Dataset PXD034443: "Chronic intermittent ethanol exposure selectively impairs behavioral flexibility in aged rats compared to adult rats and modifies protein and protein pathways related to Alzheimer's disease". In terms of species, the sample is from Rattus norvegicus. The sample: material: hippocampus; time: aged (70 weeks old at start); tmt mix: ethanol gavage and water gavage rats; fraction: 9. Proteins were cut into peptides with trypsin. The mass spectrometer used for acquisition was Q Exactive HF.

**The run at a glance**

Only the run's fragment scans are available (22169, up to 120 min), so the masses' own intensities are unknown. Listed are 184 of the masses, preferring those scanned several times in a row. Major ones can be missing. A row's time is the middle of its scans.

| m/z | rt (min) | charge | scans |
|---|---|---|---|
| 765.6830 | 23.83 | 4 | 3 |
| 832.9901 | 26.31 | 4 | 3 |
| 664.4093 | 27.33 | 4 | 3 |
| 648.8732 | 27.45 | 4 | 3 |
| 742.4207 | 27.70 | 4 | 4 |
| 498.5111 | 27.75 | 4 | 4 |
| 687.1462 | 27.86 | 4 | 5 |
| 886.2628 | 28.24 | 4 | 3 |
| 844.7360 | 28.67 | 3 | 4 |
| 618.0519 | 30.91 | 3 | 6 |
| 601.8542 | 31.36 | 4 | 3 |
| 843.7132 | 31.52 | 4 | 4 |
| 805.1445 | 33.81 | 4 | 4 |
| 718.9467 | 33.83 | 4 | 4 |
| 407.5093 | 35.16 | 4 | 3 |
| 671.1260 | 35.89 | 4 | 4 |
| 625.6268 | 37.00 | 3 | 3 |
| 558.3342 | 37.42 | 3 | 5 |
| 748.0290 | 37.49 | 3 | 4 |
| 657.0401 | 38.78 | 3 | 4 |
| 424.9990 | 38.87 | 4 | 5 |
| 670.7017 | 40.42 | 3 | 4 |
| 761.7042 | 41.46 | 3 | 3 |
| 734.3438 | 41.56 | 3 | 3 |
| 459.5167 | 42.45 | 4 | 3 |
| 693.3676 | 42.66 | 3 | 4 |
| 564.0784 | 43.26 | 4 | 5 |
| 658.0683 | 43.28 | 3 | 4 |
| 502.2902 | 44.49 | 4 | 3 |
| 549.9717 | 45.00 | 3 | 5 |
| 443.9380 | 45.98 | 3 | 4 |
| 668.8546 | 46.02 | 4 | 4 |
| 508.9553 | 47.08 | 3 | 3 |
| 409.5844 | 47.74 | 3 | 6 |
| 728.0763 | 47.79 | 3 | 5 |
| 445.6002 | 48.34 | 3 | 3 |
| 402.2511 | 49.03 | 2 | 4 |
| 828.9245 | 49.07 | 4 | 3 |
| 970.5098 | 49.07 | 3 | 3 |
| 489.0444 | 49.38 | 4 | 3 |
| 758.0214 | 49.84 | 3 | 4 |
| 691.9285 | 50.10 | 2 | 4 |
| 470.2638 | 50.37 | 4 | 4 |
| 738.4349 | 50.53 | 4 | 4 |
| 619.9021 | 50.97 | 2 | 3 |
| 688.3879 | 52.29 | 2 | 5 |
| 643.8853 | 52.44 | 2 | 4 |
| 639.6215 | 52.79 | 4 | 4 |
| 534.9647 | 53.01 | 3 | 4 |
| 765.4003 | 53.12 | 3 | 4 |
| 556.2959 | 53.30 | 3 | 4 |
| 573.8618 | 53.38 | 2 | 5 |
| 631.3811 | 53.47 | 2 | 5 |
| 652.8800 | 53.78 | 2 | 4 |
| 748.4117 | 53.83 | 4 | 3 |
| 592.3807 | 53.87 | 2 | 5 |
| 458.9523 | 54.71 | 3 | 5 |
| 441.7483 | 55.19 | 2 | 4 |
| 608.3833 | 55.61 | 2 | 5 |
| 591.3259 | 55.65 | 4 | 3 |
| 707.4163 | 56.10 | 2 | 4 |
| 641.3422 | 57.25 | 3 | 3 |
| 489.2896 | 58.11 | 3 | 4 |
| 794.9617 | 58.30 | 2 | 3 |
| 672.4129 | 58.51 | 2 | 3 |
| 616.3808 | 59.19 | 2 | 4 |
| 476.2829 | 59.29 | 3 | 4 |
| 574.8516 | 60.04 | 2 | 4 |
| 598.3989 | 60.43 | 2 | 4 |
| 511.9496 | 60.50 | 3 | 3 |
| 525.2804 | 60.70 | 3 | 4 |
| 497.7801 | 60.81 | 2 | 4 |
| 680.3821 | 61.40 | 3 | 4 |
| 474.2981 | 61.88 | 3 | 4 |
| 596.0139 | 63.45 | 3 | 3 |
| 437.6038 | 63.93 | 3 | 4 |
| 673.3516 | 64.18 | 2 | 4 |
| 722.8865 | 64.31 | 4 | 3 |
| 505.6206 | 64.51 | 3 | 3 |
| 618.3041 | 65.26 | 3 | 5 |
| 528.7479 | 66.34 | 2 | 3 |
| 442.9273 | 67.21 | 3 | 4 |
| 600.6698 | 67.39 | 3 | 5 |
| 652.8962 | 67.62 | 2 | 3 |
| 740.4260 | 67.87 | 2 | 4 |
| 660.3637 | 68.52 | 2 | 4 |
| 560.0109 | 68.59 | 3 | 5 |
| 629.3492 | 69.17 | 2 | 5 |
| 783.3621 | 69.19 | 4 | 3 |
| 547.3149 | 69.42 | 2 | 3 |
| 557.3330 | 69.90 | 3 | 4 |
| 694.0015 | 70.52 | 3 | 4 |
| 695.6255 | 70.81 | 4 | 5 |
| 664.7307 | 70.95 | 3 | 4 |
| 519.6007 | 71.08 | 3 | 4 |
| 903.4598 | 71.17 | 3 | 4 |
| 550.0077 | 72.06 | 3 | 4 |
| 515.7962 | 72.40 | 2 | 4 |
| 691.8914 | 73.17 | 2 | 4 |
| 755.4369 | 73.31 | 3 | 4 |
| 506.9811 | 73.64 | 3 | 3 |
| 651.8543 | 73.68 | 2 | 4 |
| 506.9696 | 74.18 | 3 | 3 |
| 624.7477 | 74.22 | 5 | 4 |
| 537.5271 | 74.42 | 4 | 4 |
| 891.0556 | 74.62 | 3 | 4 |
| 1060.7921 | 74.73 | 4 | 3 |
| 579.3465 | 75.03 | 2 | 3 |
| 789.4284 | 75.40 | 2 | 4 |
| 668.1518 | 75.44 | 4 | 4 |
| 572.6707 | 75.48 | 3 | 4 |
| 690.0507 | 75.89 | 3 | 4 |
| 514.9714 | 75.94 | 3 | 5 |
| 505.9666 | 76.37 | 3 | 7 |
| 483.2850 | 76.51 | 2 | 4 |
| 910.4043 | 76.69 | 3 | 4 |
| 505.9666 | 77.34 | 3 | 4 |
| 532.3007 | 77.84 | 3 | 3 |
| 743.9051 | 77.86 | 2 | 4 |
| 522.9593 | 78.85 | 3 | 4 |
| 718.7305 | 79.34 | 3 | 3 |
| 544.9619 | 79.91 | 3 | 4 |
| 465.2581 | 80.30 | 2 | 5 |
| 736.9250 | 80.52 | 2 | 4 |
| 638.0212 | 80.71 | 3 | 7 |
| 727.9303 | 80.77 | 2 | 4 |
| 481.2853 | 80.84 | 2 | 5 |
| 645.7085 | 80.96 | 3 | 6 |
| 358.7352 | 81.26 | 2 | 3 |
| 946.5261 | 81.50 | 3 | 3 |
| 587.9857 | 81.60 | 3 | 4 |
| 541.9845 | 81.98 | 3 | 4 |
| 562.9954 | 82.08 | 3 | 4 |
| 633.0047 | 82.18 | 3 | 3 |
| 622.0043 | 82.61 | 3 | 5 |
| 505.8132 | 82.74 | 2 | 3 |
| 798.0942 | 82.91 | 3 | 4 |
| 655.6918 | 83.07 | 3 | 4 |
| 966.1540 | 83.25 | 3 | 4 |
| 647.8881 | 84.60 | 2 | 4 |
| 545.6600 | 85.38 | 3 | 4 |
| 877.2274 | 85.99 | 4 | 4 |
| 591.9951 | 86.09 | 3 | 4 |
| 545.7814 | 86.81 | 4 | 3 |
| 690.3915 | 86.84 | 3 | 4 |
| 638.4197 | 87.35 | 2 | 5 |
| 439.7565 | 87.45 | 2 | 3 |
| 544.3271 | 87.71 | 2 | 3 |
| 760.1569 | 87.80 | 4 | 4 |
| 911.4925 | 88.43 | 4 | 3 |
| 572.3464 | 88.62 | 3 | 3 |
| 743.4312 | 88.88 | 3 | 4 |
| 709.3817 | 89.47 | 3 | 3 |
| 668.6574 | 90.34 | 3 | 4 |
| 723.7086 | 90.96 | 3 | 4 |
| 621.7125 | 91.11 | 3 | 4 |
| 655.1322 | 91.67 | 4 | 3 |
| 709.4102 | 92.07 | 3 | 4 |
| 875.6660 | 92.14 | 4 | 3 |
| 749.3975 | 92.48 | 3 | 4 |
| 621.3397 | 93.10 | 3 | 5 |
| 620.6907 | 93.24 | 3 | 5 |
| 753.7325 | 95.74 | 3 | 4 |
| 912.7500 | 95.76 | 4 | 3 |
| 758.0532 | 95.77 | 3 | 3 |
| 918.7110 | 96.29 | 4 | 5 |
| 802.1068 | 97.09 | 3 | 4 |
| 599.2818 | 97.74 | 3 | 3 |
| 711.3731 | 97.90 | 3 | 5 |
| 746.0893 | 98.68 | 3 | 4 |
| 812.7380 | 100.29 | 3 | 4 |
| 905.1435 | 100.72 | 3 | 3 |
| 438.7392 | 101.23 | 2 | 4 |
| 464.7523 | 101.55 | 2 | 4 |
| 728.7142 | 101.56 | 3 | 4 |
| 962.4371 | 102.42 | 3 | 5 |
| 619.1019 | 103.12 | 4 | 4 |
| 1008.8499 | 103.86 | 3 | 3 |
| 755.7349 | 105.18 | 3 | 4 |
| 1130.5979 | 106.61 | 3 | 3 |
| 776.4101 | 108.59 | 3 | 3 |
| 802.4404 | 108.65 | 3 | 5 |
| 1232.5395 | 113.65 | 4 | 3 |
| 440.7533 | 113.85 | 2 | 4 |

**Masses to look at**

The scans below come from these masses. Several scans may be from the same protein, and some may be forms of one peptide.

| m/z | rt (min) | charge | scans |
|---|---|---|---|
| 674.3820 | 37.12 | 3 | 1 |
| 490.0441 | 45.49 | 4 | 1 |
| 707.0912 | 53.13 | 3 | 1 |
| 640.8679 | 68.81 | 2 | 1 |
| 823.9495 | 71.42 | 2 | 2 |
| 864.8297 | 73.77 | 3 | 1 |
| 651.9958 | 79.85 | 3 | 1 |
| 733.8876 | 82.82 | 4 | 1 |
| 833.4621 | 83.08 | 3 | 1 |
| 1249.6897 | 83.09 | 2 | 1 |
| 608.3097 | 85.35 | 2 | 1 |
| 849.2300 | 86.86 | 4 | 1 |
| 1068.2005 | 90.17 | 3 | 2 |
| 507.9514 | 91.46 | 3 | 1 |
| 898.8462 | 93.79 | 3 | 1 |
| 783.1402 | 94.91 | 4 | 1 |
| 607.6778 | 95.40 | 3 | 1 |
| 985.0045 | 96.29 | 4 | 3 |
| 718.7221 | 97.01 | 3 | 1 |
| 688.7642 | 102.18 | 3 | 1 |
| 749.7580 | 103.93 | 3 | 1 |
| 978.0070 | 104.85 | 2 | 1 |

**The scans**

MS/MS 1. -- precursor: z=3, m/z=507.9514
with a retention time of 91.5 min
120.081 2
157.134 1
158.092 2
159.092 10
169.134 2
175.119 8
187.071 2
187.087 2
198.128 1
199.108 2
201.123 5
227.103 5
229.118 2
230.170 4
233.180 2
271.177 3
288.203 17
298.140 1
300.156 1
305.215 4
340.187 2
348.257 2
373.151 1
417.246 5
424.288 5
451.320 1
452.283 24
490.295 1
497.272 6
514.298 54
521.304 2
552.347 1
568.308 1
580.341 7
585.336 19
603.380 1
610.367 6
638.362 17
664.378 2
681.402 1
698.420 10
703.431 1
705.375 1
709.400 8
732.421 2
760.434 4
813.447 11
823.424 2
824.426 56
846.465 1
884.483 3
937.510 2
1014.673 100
Fragment assignments:
ion	m/z
b4	824.426
y4	514.298
b1	452.283
y5	585.336
y2	288.203
b2	638.362
y7	813.447
W immonium	159.092
y6	698.420
y1	175.119
b3	709.400
a2	610.367
y4-NH3	497.272
PE internal	227.103
a1	424.288
y3	417.246
DL-CO internal	201.123
tag ion	305.215
y2-NH3	271.177
y8	884.483
b5	937.510
F immonium	120.081
PE-CO internal	199.108
AD internal	187.071
DL internal	229.118
y1-NH3	158.092
PEL internal	340.187
a3	681.402
y5-NH3	568.308
WAD internal	373.151
APE internal	298.140
ADL internal	300.156
Suggested sequence: [TMTpro]-FWADLAPELR
Confidence in the match: near certain
Close rivals: none close

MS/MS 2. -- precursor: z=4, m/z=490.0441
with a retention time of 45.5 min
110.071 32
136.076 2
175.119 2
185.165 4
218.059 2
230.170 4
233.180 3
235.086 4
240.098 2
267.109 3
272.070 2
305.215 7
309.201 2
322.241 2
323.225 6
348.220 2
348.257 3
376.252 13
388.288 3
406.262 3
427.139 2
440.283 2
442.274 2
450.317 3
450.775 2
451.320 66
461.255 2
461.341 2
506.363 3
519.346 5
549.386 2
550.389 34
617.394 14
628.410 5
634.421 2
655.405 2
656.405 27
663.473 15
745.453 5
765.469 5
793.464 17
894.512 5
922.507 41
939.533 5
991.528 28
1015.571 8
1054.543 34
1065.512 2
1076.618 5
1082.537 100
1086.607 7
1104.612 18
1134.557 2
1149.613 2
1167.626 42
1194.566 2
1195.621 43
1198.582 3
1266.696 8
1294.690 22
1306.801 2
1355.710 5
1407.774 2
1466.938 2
Fragment assignments:
ion	m/z
b6	1082.537
y1	451.320
b7	1195.621
a7	1167.626
b5	922.507
y2	550.389
a6	1054.543
H immonium	110.071
b3	656.405
b8	1294.690
b4	793.464
y3	663.473
a8	1266.696
tag ion	305.215
b2	519.346
a3	628.410
a5	894.512
a4	765.469
HE internal	267.109
b1	406.262
HEC[Carbamidomethyl] internal	427.139
b9	1407.774
Suggested sequence: [TMTpro]-TLHHEC[Carbamidomethyl]IVLVK[TMTpro]
Confidence in the match: near certain
Close rivals: none close

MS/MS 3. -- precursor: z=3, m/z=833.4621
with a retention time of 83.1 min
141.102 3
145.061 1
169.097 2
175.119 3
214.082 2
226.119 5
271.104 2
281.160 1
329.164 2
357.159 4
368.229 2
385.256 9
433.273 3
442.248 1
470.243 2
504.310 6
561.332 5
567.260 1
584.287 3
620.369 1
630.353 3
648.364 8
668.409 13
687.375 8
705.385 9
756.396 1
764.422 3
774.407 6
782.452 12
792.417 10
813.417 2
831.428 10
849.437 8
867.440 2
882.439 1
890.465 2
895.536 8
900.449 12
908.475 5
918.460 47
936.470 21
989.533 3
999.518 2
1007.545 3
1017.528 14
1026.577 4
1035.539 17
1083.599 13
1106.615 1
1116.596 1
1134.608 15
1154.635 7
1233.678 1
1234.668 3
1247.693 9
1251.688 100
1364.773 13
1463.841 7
Fragment assignments:
ion	m/z
y12	1251.688
b9-H2O	918.460
b9	936.470
b10	1035.539
b11	1134.608
b10-H2O	1017.528
y6	668.409
y13	1364.773
y10	1083.599
y7	782.452
b7	792.417
b8-H2O	831.428
y3	385.256
b6	705.385
b12	1247.693
y8	895.536
b6-H2O	687.375
b5	648.364
b8	849.437
y11	1154.635
y14	1463.841
b3	504.310
b7-H2O	774.407
a9	908.475
b4	561.332
PAG internal	226.119
PAGM internal	357.159
y9	1026.577
a7	764.422
a10	1007.545
b2	433.273
y21-NH3++	989.533
PA-CO internal	141.102
b5-H2O	630.353
y1	175.119
PAGMIN internal	584.287
y12-NH3	1234.668
PAGMI internal	470.243
y3-NH3	368.229
PA internal	169.097
b11-H2O	1116.596
a11	1106.615
y12-H2O	1233.678
GS internal	145.061
a5	620.369
Suggested sequence: [TMTpro]-GAAGSGSGSVVLPAGMINPSVPIR
Confidence in the match: near certain
Close rivals: none close

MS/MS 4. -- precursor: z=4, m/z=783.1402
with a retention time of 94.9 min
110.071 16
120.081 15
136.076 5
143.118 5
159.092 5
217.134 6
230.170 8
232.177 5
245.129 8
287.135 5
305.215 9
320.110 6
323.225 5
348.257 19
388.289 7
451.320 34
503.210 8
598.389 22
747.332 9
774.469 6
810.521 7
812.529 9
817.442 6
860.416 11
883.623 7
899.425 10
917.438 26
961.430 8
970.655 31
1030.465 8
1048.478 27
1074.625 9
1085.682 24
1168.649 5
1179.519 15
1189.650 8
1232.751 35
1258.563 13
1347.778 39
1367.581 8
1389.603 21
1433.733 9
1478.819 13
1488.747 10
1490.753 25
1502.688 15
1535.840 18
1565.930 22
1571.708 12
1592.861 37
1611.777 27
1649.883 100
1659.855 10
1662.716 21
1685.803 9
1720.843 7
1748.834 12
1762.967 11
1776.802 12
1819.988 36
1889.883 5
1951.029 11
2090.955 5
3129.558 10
Fragment assignments:
ion	m/z
y10	1649.883
y6	1347.778
y9	1592.861
y12	1819.988
y5	1232.751
y1	451.320
y3	970.655
b10	1048.478
b9	917.438
y4	1085.682
y8	1535.840
F immonium	120.081
b11	1179.519
y7	1478.819
y11	1762.967
y13	1951.029
b8	860.416
precursor	3129.558
b9-H2O	899.425
b7	747.332
tag ion	305.215
b10-H2O	1030.465
b5	503.210
PF internal	245.129
b13	1367.581
y2	883.623
PF-CO internal	217.134
GMM internal	320.110
b3	287.135
Suggested sequence: TGQTDPFLGMMMGLGGGMDFDSK[TMTpro]K[TMTpro]
Confidence in the match: near certain
Close rivals: none close

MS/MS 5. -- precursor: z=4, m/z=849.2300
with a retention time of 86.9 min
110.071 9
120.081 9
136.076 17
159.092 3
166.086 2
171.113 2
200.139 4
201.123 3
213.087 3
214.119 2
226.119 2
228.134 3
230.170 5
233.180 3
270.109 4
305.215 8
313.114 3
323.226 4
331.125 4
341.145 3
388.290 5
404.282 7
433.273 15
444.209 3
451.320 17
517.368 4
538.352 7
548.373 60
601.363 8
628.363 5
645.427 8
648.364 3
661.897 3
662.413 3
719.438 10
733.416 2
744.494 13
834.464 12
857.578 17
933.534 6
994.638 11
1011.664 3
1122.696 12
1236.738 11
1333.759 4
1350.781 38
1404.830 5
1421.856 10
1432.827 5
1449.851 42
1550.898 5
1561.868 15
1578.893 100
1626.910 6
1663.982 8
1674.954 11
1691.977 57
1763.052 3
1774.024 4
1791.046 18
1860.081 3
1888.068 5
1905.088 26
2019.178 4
Fragment assignments:
ion	m/z
b11	1578.893
y2	548.373
b12	1691.977
b10	1449.851
b9	1350.781
b14	1905.088
b13	1791.046
b5	857.578
y1	451.320
b11-NH3	1561.868
b4	744.494
b7	1122.696
y5	834.464
b8	1236.738
b6	994.638
b12-NH3	1674.954
a10	1421.856
y4	719.438
H immonium	110.071
a12	1663.982
tag ion	305.215
b3	645.427
b1	404.282
y6	933.534
b14-NH3	1888.068
a11	1550.898
b10-NH3	1432.827
b13-NH3	1774.024
QV-CO internal	200.139
GGTD internal	331.125
b2	517.368
b9-NH3	1333.759
y3	662.413
a13	1763.052
QV internal	228.134
NV internal	214.119
IG internal	171.113
Suggested sequence: [TMTpro]-VLQVLHQNNVELVNIGGTDIVDGNPK[TMTpro]
Confidence in the match: near certain
Close rivals: none close

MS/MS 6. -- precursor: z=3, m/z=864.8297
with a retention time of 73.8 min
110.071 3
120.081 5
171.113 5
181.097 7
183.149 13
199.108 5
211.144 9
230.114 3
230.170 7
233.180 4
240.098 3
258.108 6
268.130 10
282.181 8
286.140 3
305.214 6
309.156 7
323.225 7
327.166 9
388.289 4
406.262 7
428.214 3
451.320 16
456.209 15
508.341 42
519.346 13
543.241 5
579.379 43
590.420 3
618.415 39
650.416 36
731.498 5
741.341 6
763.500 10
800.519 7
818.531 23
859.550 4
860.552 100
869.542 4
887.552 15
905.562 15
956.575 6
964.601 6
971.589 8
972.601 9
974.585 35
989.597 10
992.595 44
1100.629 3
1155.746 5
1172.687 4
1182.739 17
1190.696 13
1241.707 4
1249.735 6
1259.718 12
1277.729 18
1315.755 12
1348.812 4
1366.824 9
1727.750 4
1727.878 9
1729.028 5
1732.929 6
Fragment assignments:
ion	m/z
y6	860.552
b7	992.595
y3	579.379
y2	508.341
b3	618.415
y4	650.416
b7-H2O	974.585
b5	818.531
b10	1277.729
y1	451.320
PTQE internal	456.209
b6	905.562
b6-H2O	887.552
PL-CO internal	183.149
b2	519.346
b9	1190.696
b10-H2O	1259.718
y10	1315.755
y7	989.597
SPT-H2O internal	268.130
y5	763.500
PL internal	211.144
PTQ internal	327.166
y7-H2O	971.589
PLA internal	282.181
b5-H2O	800.519
PT-H2O internal	181.097
b1	406.262
PTQ-H2O internal	309.156
a7	964.601
QE internal	258.108
tag ion	305.214
b14	1732.929
a10	1249.735
PT internal	199.108
b4	731.498
PT-CO internal	171.113
b9-H2O	1172.687
y8-NH3	1100.629
TQ internal	230.114
a3	590.420
SPT internal	286.140
QE-H2O internal	240.098
Suggested sequence: [TMTpro]-TLVLSSSPTSPTQEPLAAGK[TMTpro]
Confidence in the match: near certain
Close rivals: none close

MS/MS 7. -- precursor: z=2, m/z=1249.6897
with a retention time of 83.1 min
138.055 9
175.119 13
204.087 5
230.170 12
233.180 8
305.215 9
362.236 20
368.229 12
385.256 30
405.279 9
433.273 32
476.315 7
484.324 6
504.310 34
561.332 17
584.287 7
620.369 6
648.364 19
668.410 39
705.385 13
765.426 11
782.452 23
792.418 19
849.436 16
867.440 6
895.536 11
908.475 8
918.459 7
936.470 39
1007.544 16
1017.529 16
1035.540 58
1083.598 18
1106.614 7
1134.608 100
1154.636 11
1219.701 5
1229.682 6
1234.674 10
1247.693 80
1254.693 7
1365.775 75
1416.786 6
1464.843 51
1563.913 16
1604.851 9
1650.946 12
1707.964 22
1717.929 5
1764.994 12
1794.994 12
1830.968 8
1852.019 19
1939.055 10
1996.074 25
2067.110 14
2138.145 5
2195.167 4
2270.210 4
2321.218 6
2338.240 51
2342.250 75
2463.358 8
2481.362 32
The same neutral mass as scan 3, at another charge and at about the same time. Recurring here: that scan's b12, y1, y3, y6, y7, y8, y10 and y11.
Fragment assignments:
ion	m/z
b11	1134.608
b12	1247.693
b10	1035.540
b9	936.470
y6	668.410
b3	504.310
b2	433.273
y3	385.256
y7	782.452
b1	362.236
b5	648.364
b7	792.418
y10	1083.598
b4	561.332
a10	1007.544
b8	849.436
b10-H2O	1017.529
b6	705.385
y1	175.119
y3-NH3	368.229
y7-NH3	765.426
y8	895.536
y11	1154.636
a2	405.279
tag ion	305.215
b18	1830.968
a9	908.475
a11	1106.614
a3	476.315
b9-H2O	918.459
PAGMIN internal	584.287
b12-H2O	1229.682
a5	620.369
y4	484.324
a12	1219.701
Suggested sequence: [TMTpro]-GAAGSGSGSVVLPAGMINPSVPIR
Confidence in the match: near certain
Close rivals: none close

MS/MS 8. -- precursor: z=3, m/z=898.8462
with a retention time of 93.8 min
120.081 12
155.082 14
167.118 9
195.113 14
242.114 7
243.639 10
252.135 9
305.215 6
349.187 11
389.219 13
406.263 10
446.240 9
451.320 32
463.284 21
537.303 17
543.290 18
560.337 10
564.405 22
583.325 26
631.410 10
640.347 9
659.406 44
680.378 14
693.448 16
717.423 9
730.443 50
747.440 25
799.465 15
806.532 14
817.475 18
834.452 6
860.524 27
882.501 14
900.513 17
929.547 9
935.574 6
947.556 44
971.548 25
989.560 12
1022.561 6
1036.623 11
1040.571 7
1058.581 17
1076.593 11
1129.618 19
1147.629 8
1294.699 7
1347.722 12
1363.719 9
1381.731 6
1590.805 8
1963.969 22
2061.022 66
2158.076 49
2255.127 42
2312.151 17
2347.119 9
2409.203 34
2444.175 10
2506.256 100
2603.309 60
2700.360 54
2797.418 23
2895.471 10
Fragment assignments:
ion	m/z
b6	947.556
y1	451.320
b5	860.524
b4	747.440
y2	564.405
b2	537.303
y3	693.448
y4	806.532
y6	1036.623
b1	406.263
b6-H2O	929.547
tag ion	305.215
y5	935.574
Suggested sequence: [TMTpro]-TMPILSPGNTQTLTELELK[TMTpro]
Confidence in the match: near certain
Close rivals: none close

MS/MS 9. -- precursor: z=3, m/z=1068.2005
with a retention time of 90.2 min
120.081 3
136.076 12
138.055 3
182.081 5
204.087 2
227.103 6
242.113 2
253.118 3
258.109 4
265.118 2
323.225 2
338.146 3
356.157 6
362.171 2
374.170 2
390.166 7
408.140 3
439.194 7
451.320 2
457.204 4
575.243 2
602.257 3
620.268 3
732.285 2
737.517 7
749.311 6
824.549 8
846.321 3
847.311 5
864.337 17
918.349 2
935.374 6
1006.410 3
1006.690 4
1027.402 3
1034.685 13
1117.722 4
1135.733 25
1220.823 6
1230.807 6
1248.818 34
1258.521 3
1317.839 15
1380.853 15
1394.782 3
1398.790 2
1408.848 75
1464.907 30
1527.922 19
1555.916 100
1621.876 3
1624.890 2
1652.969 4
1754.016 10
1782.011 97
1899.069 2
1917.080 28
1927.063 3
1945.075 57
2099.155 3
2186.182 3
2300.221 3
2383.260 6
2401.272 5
Fragment assignments:
ion	m/z
b8	1555.916
b10	1782.011
b7	1408.848
b11	1945.075
b6	1248.818
a11	1917.080
b5	1135.733
a8	1527.922
a7	1380.853
b4	1034.685
Y immonium	136.076
a10	1754.016
b2	824.549
b1	737.517
PEY internal	390.166
PE internal	227.103
PGSN internal	356.157
b6-H2O	1230.807
a6	1220.823
b16-H2O	2383.260
b16	2401.272
y1	182.081
PGSNT internal	457.204
b9	1652.969
a4	1006.690
b5-H2O	1117.722
DAA internal	258.109
b13	2099.155
b11-H2O	1927.063
y12	1258.521
YED internal	408.140
y2	253.118
b14	2186.182
PGSNTY internal	620.268
F immonium	120.081
b15	2300.221
PGS internal	242.113
TY internal	265.118
FPE internal	374.170
Suggested sequence: [TMTpro]-K[TMTpro]SPLTIC[Carbamidomethyl]FPEYPGSNTYEDAAAY
Confidence in the match: near certain
Close rivals: none close

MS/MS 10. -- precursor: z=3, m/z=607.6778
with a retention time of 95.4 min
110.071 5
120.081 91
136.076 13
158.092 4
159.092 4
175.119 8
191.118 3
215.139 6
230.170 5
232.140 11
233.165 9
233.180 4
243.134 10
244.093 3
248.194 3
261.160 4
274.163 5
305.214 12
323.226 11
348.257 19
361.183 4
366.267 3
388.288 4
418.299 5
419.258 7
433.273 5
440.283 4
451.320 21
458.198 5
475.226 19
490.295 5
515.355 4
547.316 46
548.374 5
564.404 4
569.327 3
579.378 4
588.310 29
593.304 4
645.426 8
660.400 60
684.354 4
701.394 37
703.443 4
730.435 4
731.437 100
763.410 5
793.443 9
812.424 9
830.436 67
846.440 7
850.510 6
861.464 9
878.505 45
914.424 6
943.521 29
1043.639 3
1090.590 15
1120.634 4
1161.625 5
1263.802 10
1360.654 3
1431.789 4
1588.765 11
Fragment assignments:
ion	m/z
b5	731.437
F immonium	120.081
y7	830.436
b4	660.400
b3	547.316
b6	878.505
y6	701.394
y5	588.310
y8	943.521
y4	475.226
y9	1090.590
tag ion	305.214
y2	232.140
IE internal	243.134
FI-CO internal	233.165
y7-H2O	812.424
y1	175.119
b1	419.258
a6	850.510
IE-CO internal	215.139
b2	490.295
y4-NH3	458.198
y10	1161.625
y3	361.183
y1-NH3	158.092
b8	1120.634
FI internal	261.160
a5	703.443
NE internal	244.093
Suggested sequence: [TMTpro]-NAGLAFIELINEGR
Confidence in the match: near certain
Close rivals: none close

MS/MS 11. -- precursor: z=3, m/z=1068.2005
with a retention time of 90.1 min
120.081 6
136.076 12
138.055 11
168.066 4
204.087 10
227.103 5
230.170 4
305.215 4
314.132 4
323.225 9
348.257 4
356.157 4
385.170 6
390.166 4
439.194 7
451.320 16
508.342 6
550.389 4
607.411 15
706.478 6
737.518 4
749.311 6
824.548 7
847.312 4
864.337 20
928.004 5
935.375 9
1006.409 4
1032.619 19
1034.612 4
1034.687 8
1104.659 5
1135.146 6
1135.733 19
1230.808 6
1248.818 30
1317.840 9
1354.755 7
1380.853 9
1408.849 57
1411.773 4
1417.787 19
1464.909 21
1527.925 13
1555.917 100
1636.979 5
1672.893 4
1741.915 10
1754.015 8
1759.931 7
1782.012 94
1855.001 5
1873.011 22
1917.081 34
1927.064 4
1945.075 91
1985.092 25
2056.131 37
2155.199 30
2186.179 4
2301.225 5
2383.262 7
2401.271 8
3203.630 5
The same precursor as scan 9 and at about the same time. Shared peaks include that scan's b5, b6, b7, b8, b10, b11, b14 and b16.
Fragment assignments:
ion	m/z
b8	1555.917
b10	1782.012
b11	1945.075
b7	1408.849
a11	1917.081
b6	1248.818
b5	1135.733
a8	1527.925
Y immonium	136.076
a7	1380.853
b4	1034.687
b16	2401.271
a10	1754.015
b16-H2O	2383.262
b2	824.548
F immonium	120.081
b6-H2O	1230.808
PE internal	227.103
b14	2186.179
b1	737.518
PEY internal	390.166
tag ion	305.215
PGSN internal	356.157
b11-H2O	1927.064
Suggested sequence: [TMTpro]-K[TMTpro]SPLTIC[Carbamidomethyl]FPEYPGSNTYEDAAAY
Confidence in the match: near certain
Close rivals: none close

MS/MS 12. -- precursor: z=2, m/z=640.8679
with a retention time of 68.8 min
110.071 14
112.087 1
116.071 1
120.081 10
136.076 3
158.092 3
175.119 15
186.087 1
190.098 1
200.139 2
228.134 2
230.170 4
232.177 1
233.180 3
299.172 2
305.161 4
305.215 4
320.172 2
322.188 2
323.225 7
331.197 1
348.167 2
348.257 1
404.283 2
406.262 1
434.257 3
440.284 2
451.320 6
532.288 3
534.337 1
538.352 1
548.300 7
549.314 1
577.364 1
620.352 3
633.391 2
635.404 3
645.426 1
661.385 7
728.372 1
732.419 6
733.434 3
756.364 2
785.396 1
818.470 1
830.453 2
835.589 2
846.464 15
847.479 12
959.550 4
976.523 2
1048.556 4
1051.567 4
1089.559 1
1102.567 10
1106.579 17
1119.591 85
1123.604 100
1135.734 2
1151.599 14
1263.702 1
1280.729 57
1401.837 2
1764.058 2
Fragment assignments:
ion	m/z
precursor	1280.729
y1	175.119
b5	846.464
y7	847.479
F immonium	120.081
b2	548.300
b3	661.385
b4	732.419
tag ion	305.215
y2-NH3	305.161
b6	959.550
y5	620.352
b1	434.257
y4-NH3	532.288
y1-NH3	158.092
y6	733.434
y7-NH3	830.453
NLA internal	299.172
y2	322.188
a3	633.391
a5	818.470
y4	549.314
R-NH3 immonium	112.087
a1	406.262
Suggested sequence: [TMTpro]-ENLANIFR
Confidence in the match: near certain
Close rivals: none close

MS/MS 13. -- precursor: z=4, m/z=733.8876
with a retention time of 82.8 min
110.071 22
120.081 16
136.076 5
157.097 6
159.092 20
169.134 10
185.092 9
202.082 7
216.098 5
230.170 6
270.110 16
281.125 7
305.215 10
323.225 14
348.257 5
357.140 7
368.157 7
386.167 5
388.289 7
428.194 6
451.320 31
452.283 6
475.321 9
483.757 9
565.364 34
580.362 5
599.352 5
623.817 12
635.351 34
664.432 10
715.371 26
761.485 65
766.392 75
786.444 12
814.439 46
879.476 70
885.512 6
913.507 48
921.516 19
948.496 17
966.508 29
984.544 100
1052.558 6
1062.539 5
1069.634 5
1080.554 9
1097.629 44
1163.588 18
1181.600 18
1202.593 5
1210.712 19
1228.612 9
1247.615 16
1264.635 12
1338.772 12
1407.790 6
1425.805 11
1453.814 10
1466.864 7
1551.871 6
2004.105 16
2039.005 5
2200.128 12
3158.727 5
Fragment assignments:
ion	m/z
b7	984.544
y4	761.485
b6	913.507
b5	814.439
b8	1097.629
y2	565.364
y1	451.320
b4	715.371
H immonium	110.071
W immonium	159.092
y5	921.516
b9	1210.712
PGD internal	270.110
b10	1338.772
a5	786.444
b11	1425.805
y3	664.432
tag ion	305.215
SP internal	185.092
SPGD internal	357.140
SP-CO internal	157.097
y6	1052.558
a6	885.512
b11-H2O	1407.790
QS internal	216.098
a8	1069.634
Suggested sequence: [TMTpro]-GHSEVVAILQSPGDWMC[Carbamidomethyl]PVNK[TMTpro]
Confidence in the match: near certain
Close rivals: none close

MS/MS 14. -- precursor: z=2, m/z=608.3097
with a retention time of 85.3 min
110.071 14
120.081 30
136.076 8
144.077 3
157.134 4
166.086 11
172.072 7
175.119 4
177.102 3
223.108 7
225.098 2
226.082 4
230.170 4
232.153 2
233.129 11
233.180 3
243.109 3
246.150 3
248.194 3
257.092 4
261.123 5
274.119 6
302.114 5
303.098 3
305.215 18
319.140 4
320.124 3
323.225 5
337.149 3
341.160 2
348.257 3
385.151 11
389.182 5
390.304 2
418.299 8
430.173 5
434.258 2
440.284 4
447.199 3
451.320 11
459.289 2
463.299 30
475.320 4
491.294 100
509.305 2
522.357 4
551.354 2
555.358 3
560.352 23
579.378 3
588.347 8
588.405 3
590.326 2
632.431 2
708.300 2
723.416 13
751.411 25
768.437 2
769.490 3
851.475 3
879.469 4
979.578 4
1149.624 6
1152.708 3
Fragment assignments:
ion	m/z
b1	491.294
a1	463.299
F immonium	120.081
b3	751.411
a2	560.352
tag ion	305.215
a3	723.416
y1	166.086
PY-CO internal	233.129
Y immonium	136.076
b2	588.347
y2	223.108
NG internal	172.072
PYQ internal	389.182
PY internal	261.123
b4	879.469
y3-H2O	319.140
y3	337.149
NG-CO internal	144.077
y3-NH3	320.124
y4-H2O	447.199
a4	851.475
QN internal	243.109
y6-NH3	708.300
Suggested sequence: [TMTpro]-WPYQNGF
Confidence in the match: near certain
Close rivals: none close

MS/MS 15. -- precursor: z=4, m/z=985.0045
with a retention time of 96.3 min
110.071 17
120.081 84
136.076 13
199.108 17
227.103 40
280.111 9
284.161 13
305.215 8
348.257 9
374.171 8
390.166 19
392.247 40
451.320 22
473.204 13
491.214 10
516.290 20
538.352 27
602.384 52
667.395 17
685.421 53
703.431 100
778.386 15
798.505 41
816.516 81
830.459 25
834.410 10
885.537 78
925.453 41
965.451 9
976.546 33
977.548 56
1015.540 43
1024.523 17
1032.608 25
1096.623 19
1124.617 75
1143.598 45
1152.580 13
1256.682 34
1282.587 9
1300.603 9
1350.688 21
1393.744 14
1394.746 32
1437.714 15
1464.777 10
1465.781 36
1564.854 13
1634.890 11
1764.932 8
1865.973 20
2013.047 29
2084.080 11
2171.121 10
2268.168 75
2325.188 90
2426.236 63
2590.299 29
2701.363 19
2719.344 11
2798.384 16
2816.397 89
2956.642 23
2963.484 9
Fragment assignments:
ion	m/z
b4	703.431
F immonium	120.081
b5	816.516
b4-H2O	685.421
b3	602.384
y7	1143.598
y6	1015.540
b5-H2O	798.505
b1	392.247
y8	1256.682
b6	976.546
y2	538.352
y4	830.459
y1	451.320
PEY internal	390.166
y3	667.395
H immonium	110.071
y9	1393.744
Y immonium	136.076
y12	1634.890
PEYT internal	491.214
y10	1464.777
FPE internal	374.171
tag ion	305.215
Suggested sequence: [TMTpro]-SPLTIC[Carbamidomethyl]FPEYTGPSAFTEAVAHIQGQYESK[TMTpro]
Confidence in the match: near certain
Close rivals: none close

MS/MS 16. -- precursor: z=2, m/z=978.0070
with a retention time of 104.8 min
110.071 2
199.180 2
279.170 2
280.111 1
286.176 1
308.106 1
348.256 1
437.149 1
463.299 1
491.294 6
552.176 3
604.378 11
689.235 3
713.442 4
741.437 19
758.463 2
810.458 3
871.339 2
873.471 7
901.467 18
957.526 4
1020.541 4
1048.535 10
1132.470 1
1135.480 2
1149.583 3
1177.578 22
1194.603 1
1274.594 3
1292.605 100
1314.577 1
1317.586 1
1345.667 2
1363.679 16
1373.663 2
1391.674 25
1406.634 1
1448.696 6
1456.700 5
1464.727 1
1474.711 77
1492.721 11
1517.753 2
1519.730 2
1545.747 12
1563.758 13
Fragment assignments:
ion	m/z
b7	1292.605
b9-H2O	1474.711
b8	1391.674
b6	1177.578
b3	741.437
b4	901.467
a8	1363.679
b10	1563.758
b10-H2O	1545.747
b9	1492.721
b2	604.378
b5	1048.535
a4	873.471
b1	491.294
a5	1020.541
a3	713.442
a6	1149.583
C[Carbamidomethyl]FED internal	552.176
b7-H2O	1274.594
H immonium	110.071
y2	279.170
b8-H2O	1373.663
y12	1464.727
C[Carbamidomethyl]F-CO internal	280.111
C[Carbamidomethyl]FE internal	437.149
C[Carbamidomethyl]F internal	308.106
TAI internal	286.176
Suggested sequence: [TMTpro]-WIHC[Carbamidomethyl]FEDVTAIIF
Confidence in the match: near certain
Close rivals: none close

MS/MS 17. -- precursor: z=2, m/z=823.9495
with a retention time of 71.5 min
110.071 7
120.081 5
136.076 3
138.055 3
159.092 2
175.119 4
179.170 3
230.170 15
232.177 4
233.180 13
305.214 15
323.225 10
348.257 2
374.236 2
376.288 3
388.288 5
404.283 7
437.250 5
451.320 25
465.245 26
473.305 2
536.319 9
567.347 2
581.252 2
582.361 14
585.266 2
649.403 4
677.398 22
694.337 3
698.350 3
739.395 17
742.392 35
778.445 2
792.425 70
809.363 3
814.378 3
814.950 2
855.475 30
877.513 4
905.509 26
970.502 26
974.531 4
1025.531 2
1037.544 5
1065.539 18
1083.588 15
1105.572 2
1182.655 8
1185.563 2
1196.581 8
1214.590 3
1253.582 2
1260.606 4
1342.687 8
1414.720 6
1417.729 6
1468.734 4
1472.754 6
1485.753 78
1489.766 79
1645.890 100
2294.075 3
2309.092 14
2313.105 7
Fragment assignments:
ion	m/z
b4	792.425
y3	742.392
y4	855.475
b5	905.509
b1	465.245
y5	970.502
y1	451.320
b3	677.398
b6	1065.539
y6	1083.588
tag ion	305.214
y2	582.361
a2	536.319
b7	1196.581
y7	1182.655
a1	437.250
a6	1037.544
a3	649.403
a5	877.513
precursor-H2O++	814.950
Suggested sequence: [TMTpro]-C[Carbamidomethyl]VIDIC[Carbamidomethyl]MK[TMTpro]
Confidence in the match: near certain
Close rivals: none close

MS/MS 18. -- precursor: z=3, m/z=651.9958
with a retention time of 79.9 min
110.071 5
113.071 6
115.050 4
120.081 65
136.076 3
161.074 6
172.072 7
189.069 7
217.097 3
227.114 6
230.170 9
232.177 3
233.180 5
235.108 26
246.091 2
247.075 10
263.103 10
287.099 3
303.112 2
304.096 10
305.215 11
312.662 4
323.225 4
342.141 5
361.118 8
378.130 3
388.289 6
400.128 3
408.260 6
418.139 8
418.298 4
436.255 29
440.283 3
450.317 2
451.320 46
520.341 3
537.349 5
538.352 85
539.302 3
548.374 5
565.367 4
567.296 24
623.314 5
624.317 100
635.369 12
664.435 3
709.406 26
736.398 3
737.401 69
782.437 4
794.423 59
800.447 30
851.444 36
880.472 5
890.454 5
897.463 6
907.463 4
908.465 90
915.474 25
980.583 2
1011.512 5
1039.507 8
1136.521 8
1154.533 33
Fragment assignments:
ion	m/z
b3	624.317
b7	908.465
y2	538.352
b4	737.401
F immonium	120.081
b5	794.423
y1	451.320
b6	851.444
b9	1154.533
y4	800.447
b1	436.255
DF-CO internal	235.108
a4	709.406
y5	915.474
b2	567.296
y3-H2O	635.369
tag ion	305.215
MD internal	247.075
DF internal	263.103
GMD internal	304.096
b8	1039.507
b9-H2O	1136.521
GGMD internal	361.118
GGG internal	172.072
MG internal	189.069
MG-CO internal	161.074
a1	408.260
y5-H2O	897.463
b7-H2O	890.454
a7	880.472
a8	1011.512
y4-H2O	782.437
GG internal	115.050
DFD internal	378.130
a2	539.302
y2-H2O	520.341
GGGM internal	303.112
GGM internal	246.091
Suggested sequence: [TMTpro]-MMGLGGGMDFDSK[TMTpro]
Confidence in the match: near certain
Close rivals: none close

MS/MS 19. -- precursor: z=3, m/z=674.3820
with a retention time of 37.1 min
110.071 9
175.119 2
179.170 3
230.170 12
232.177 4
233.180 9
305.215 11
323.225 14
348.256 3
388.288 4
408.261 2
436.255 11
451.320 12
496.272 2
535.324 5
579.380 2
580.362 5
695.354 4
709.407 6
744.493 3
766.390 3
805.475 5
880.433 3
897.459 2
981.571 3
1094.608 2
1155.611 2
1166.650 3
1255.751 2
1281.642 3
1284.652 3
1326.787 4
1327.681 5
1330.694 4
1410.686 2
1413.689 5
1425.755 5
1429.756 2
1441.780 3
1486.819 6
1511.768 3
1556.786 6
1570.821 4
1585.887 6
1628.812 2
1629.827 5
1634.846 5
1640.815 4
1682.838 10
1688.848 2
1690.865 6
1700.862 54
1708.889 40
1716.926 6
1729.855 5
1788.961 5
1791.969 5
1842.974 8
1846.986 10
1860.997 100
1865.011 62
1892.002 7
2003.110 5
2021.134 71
Fragment assignments:
ion	m/z
precursor	2021.134
y1	451.320
b1	436.255
tag ion	305.215
y8	1585.887
y3	709.407
y7	1486.819
b2	535.324
y2	580.362
b8	1570.821
y6	1326.787
b3	695.354
b4	766.390
b5	880.433
b7	1441.780
a1	408.261
y5	1255.751
Suggested sequence: [TMTpro]-MVC[Carbamidomethyl]ANK[TMTpro]EEK[TMTpro]
Confidence in the match: very likely
Close rivals: none close

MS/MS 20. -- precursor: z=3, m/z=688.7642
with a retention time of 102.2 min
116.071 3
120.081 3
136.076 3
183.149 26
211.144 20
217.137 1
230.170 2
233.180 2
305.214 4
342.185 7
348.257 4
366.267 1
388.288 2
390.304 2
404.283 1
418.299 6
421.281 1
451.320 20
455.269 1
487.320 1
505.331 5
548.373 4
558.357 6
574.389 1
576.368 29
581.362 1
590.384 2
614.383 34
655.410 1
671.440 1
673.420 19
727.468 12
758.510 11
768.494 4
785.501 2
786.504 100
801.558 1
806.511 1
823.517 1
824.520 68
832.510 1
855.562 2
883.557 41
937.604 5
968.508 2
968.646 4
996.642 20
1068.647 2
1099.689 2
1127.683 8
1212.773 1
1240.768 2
Fragment assignments:
ion	m/z
b5	786.504
y4	824.520
b6	883.557
y2	614.383
b3	576.368
PL-CO internal	183.149
PL internal	211.144
y1	451.320
b7	996.642
b4	673.420
y3	727.468
a5	758.510
b8	1127.683
PIM internal	342.185
b1	418.299
b3-H2O	558.357
b2	505.331
y5	937.604
a7	968.646
b5-H2O	768.494
a3	548.373
tag ion	305.214
Y immonium	136.076
b9	1240.768
y6	1068.647
a6	855.562
a8	1099.689
a1	390.304
b2-H2O	487.320
b4-H2O	655.410
y4-H2O	806.511
PLPI internal	421.281
a9	1212.773
LPIM internal	455.269
Suggested sequence: [TMTpro]-LSAPLPIMLPLYK[TMTpro]
Confidence in the match: near certain
Close rivals: none close

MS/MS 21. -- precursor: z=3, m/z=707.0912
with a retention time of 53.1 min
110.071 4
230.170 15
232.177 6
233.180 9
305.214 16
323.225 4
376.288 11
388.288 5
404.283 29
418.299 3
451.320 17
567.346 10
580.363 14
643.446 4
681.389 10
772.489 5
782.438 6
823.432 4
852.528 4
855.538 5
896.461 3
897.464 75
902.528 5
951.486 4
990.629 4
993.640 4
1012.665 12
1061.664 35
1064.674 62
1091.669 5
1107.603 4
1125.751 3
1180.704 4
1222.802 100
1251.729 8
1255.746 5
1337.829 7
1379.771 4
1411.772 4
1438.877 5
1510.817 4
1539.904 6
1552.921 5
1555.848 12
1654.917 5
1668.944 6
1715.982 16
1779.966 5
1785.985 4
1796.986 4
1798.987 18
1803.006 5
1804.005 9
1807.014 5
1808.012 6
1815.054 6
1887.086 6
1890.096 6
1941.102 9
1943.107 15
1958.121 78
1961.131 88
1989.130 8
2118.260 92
Fragment assignments:
ion	m/z
y5	1222.802
b5	897.464
b1	404.283
y1	451.320
y9	1715.982
tag ion	305.214
y2	580.363
y3	1012.665
a1	376.288
b3	681.389
b2	567.346
y6	1337.829
b8	1539.904
b9	1668.944
b4	782.438
y7	1438.877
y8	1552.921
PLK[TMTpro]E internal	772.489
b7	1107.603
PLK[TMTpro] internal	643.446
y4	1125.751
Suggested sequence: [TMTpro]-VYNTDPLK[TMTpro]EK[TMTpro]
Confidence in the match: near certain
Close rivals: none close

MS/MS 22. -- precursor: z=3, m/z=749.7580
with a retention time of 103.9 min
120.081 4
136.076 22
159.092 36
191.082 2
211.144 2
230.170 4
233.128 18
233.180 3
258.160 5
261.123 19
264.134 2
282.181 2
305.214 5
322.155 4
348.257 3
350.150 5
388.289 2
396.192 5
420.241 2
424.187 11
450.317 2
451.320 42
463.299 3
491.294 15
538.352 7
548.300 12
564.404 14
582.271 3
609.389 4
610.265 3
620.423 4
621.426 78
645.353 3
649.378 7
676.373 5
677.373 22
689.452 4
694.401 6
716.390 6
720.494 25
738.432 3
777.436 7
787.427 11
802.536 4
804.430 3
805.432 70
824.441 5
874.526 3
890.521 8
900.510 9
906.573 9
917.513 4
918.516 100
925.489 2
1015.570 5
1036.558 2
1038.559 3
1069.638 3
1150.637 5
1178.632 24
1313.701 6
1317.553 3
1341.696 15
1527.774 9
Fragment assignments:
ion	m/z
b4	918.516
y3	621.426
b3	805.432
y1	451.320
W immonium	159.092
y4	720.494
b6	1178.632
Y immonium	136.076
b2	677.373
PY internal	261.123
PY-CO internal	233.128
b1	491.294
b7	1341.696
y2	564.404
PYY internal	424.187
b3-H2O	787.427
b4-H2O	900.510
y5	906.573
b8	1527.774
a4	890.521
a3	777.436
a2	649.378
a7	1313.701
b5	1015.570
tag ion	305.214
a6	1150.637
YW internal	350.150
YW-CO internal	322.155
PYYW internal	610.265
a1	463.299
y6	1069.638
LP internal	211.144
Suggested sequence: [TMTpro]-WWQLPYYWVGIK[TMTpro]
Confidence in the match: near certain
Close rivals: none close

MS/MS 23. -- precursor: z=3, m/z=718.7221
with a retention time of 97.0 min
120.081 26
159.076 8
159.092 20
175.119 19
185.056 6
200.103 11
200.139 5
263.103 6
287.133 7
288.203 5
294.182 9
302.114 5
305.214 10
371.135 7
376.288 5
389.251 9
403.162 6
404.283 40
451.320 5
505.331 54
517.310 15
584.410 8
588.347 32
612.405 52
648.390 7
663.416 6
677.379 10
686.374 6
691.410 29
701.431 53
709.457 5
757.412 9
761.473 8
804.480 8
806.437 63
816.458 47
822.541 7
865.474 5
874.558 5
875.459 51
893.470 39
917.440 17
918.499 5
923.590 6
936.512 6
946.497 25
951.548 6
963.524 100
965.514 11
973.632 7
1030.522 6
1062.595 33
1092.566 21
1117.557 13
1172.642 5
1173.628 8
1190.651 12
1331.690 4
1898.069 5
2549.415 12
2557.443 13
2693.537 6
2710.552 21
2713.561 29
Fragment assignments:
ion	m/z
y8	963.524
b4	806.437
b2	505.331
y6	701.431
b5-H2O	875.459
y7	816.458
b1	404.283
b5	893.470
y9	1062.595
y5	588.347
b3	691.410
F immonium	120.081
b6-H2O	946.497
b7	1092.566
W immonium	159.092
y1	175.119
y4	517.310
y10	1190.651
AQ internal	200.103
tag ion	305.214
y3	389.251
b8-H2O	1173.628
SA internal	159.076
SAQ internal	287.133
TWD internal	403.162
FD internal	263.103
a3	663.416
y2	288.203
a1	376.288
y10-H2O	1172.642
WD internal	302.114
a5	865.474
y12-NH3	1331.690
Suggested sequence: [TMTpro]-VTWDSAQVFDLAQTLR
Confidence in the match: near certain
Close rivals: none close

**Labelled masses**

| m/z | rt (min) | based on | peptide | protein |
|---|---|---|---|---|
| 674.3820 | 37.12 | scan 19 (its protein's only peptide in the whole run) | [TMTpro]-MVC[Carbamidomethyl]ANK[TMTpro]EEK[TMTpro] | Gsr (rests on one peptide) |
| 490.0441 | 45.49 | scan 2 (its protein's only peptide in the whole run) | [TMTpro]-TLHHEC[Carbamidomethyl]IVLVK[TMTpro] | Nudt5 (rests on one peptide) |
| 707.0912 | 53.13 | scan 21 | [TMTpro]-VYNTDPLK[TMTpro]EK[TMTpro] | Wdr45b |
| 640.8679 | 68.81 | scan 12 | [TMTpro]-ENLANIFR | a variant or close relative of Nbea |
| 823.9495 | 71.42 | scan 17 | [TMTpro]-C[Carbamidomethyl]VIDIC[Carbamidomethyl]MK[TMTpro] | Eif3d |
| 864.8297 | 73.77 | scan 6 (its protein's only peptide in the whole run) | [TMTpro]-TLVLSSSPTSPTQEPLAAGK[TMTpro] | Rab3ip (rests on one peptide) |
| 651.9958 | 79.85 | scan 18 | [TMTpro]-MMGLGGGMDFDSK[TMTpro] | Sirt2 |
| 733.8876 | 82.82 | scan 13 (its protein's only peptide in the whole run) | [TMTpro]-GHSEVVAILQSPGDWMC[Carbamidomethyl]PVNK[TMTpro] | Hectd1 (rests on one peptide) |
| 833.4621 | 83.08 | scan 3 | [TMTpro]-GAAGSGSGSVVLPAGMINPSVPIR | Nbea |
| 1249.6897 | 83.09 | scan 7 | [TMTpro]-GAAGSGSGSVVLPAGMINPSVPIR | Nbea |
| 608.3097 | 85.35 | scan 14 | [TMTpro]-WPYQNGF | Nbea |
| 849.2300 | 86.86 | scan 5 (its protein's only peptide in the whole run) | [TMTpro]-VLQVLHQNNVELVNIGGTDIVDGNPK[TMTpro] | Utrn (rests on one peptide) |
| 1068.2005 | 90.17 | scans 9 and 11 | [TMTpro]-K[TMTpro]SPLTIC[Carbamidomethyl]FPEYPGSNTYEDAAAY | Gnao1 |
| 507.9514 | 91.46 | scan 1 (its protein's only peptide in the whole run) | [TMTpro]-FWADLAPELR | Uap1l1 (rests on one peptide) |
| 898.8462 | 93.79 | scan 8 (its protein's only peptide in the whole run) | [TMTpro]-TMPILSPGNTQTLTELELK[TMTpro] | Nup85 (rests on one peptide) |
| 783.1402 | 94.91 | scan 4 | TGQTDPFLGMMMGLGGGMDFDSK[TMTpro]K[TMTpro] | Sirt2 |
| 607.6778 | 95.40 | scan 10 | [TMTpro]-NAGLAFIELINEGR | Nbea |
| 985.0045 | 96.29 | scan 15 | [TMTpro]-SPLTIC[Carbamidomethyl]FPEYTGPSAFTEAVAHIQGQYESK[TMTpro] | a variant or close relative of Gnao1 |
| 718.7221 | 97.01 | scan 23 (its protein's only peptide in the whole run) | [TMTpro]-VTWDSAQVFDLAQTLR | Vav3 (rests on one peptide) |
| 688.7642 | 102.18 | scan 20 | [TMTpro]-LSAPLPIMLPLYK[TMTpro] | Gpd2 |
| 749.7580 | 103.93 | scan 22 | [TMTpro]-WWQLPYYWVGIK[TMTpro] | Gpd2 |
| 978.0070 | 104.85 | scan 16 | [TMTpro]-WIHC[Carbamidomethyl]FEDVTAIIF | Gnao1 |

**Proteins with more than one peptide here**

- Scans 3, 7, 10, 12 and 14: 4 peptides of Neurobeachin (Nbea, A0A8I6AP41) or of its close relatives.
- Scans 4 and 18: 2 peptides of NAD-dependent protein deacetylase sirtuin-2 (Sirt2, Q5RJQ4). These scans cover residues 253-276 of its 350 residues.
- Scans 9, 11, 15 and 16: 3 peptides of Guanine nucleotide-binding protein G(o) subunit alpha (Gnao1, P59215) or of its close relatives.
- Scans 20 and 22: 2 peptides of Glycerol-3-phosphate dehydrogenase, mitochondrial (Gpd2, P35571). These scans cover residues 154-178 of its 727 residues.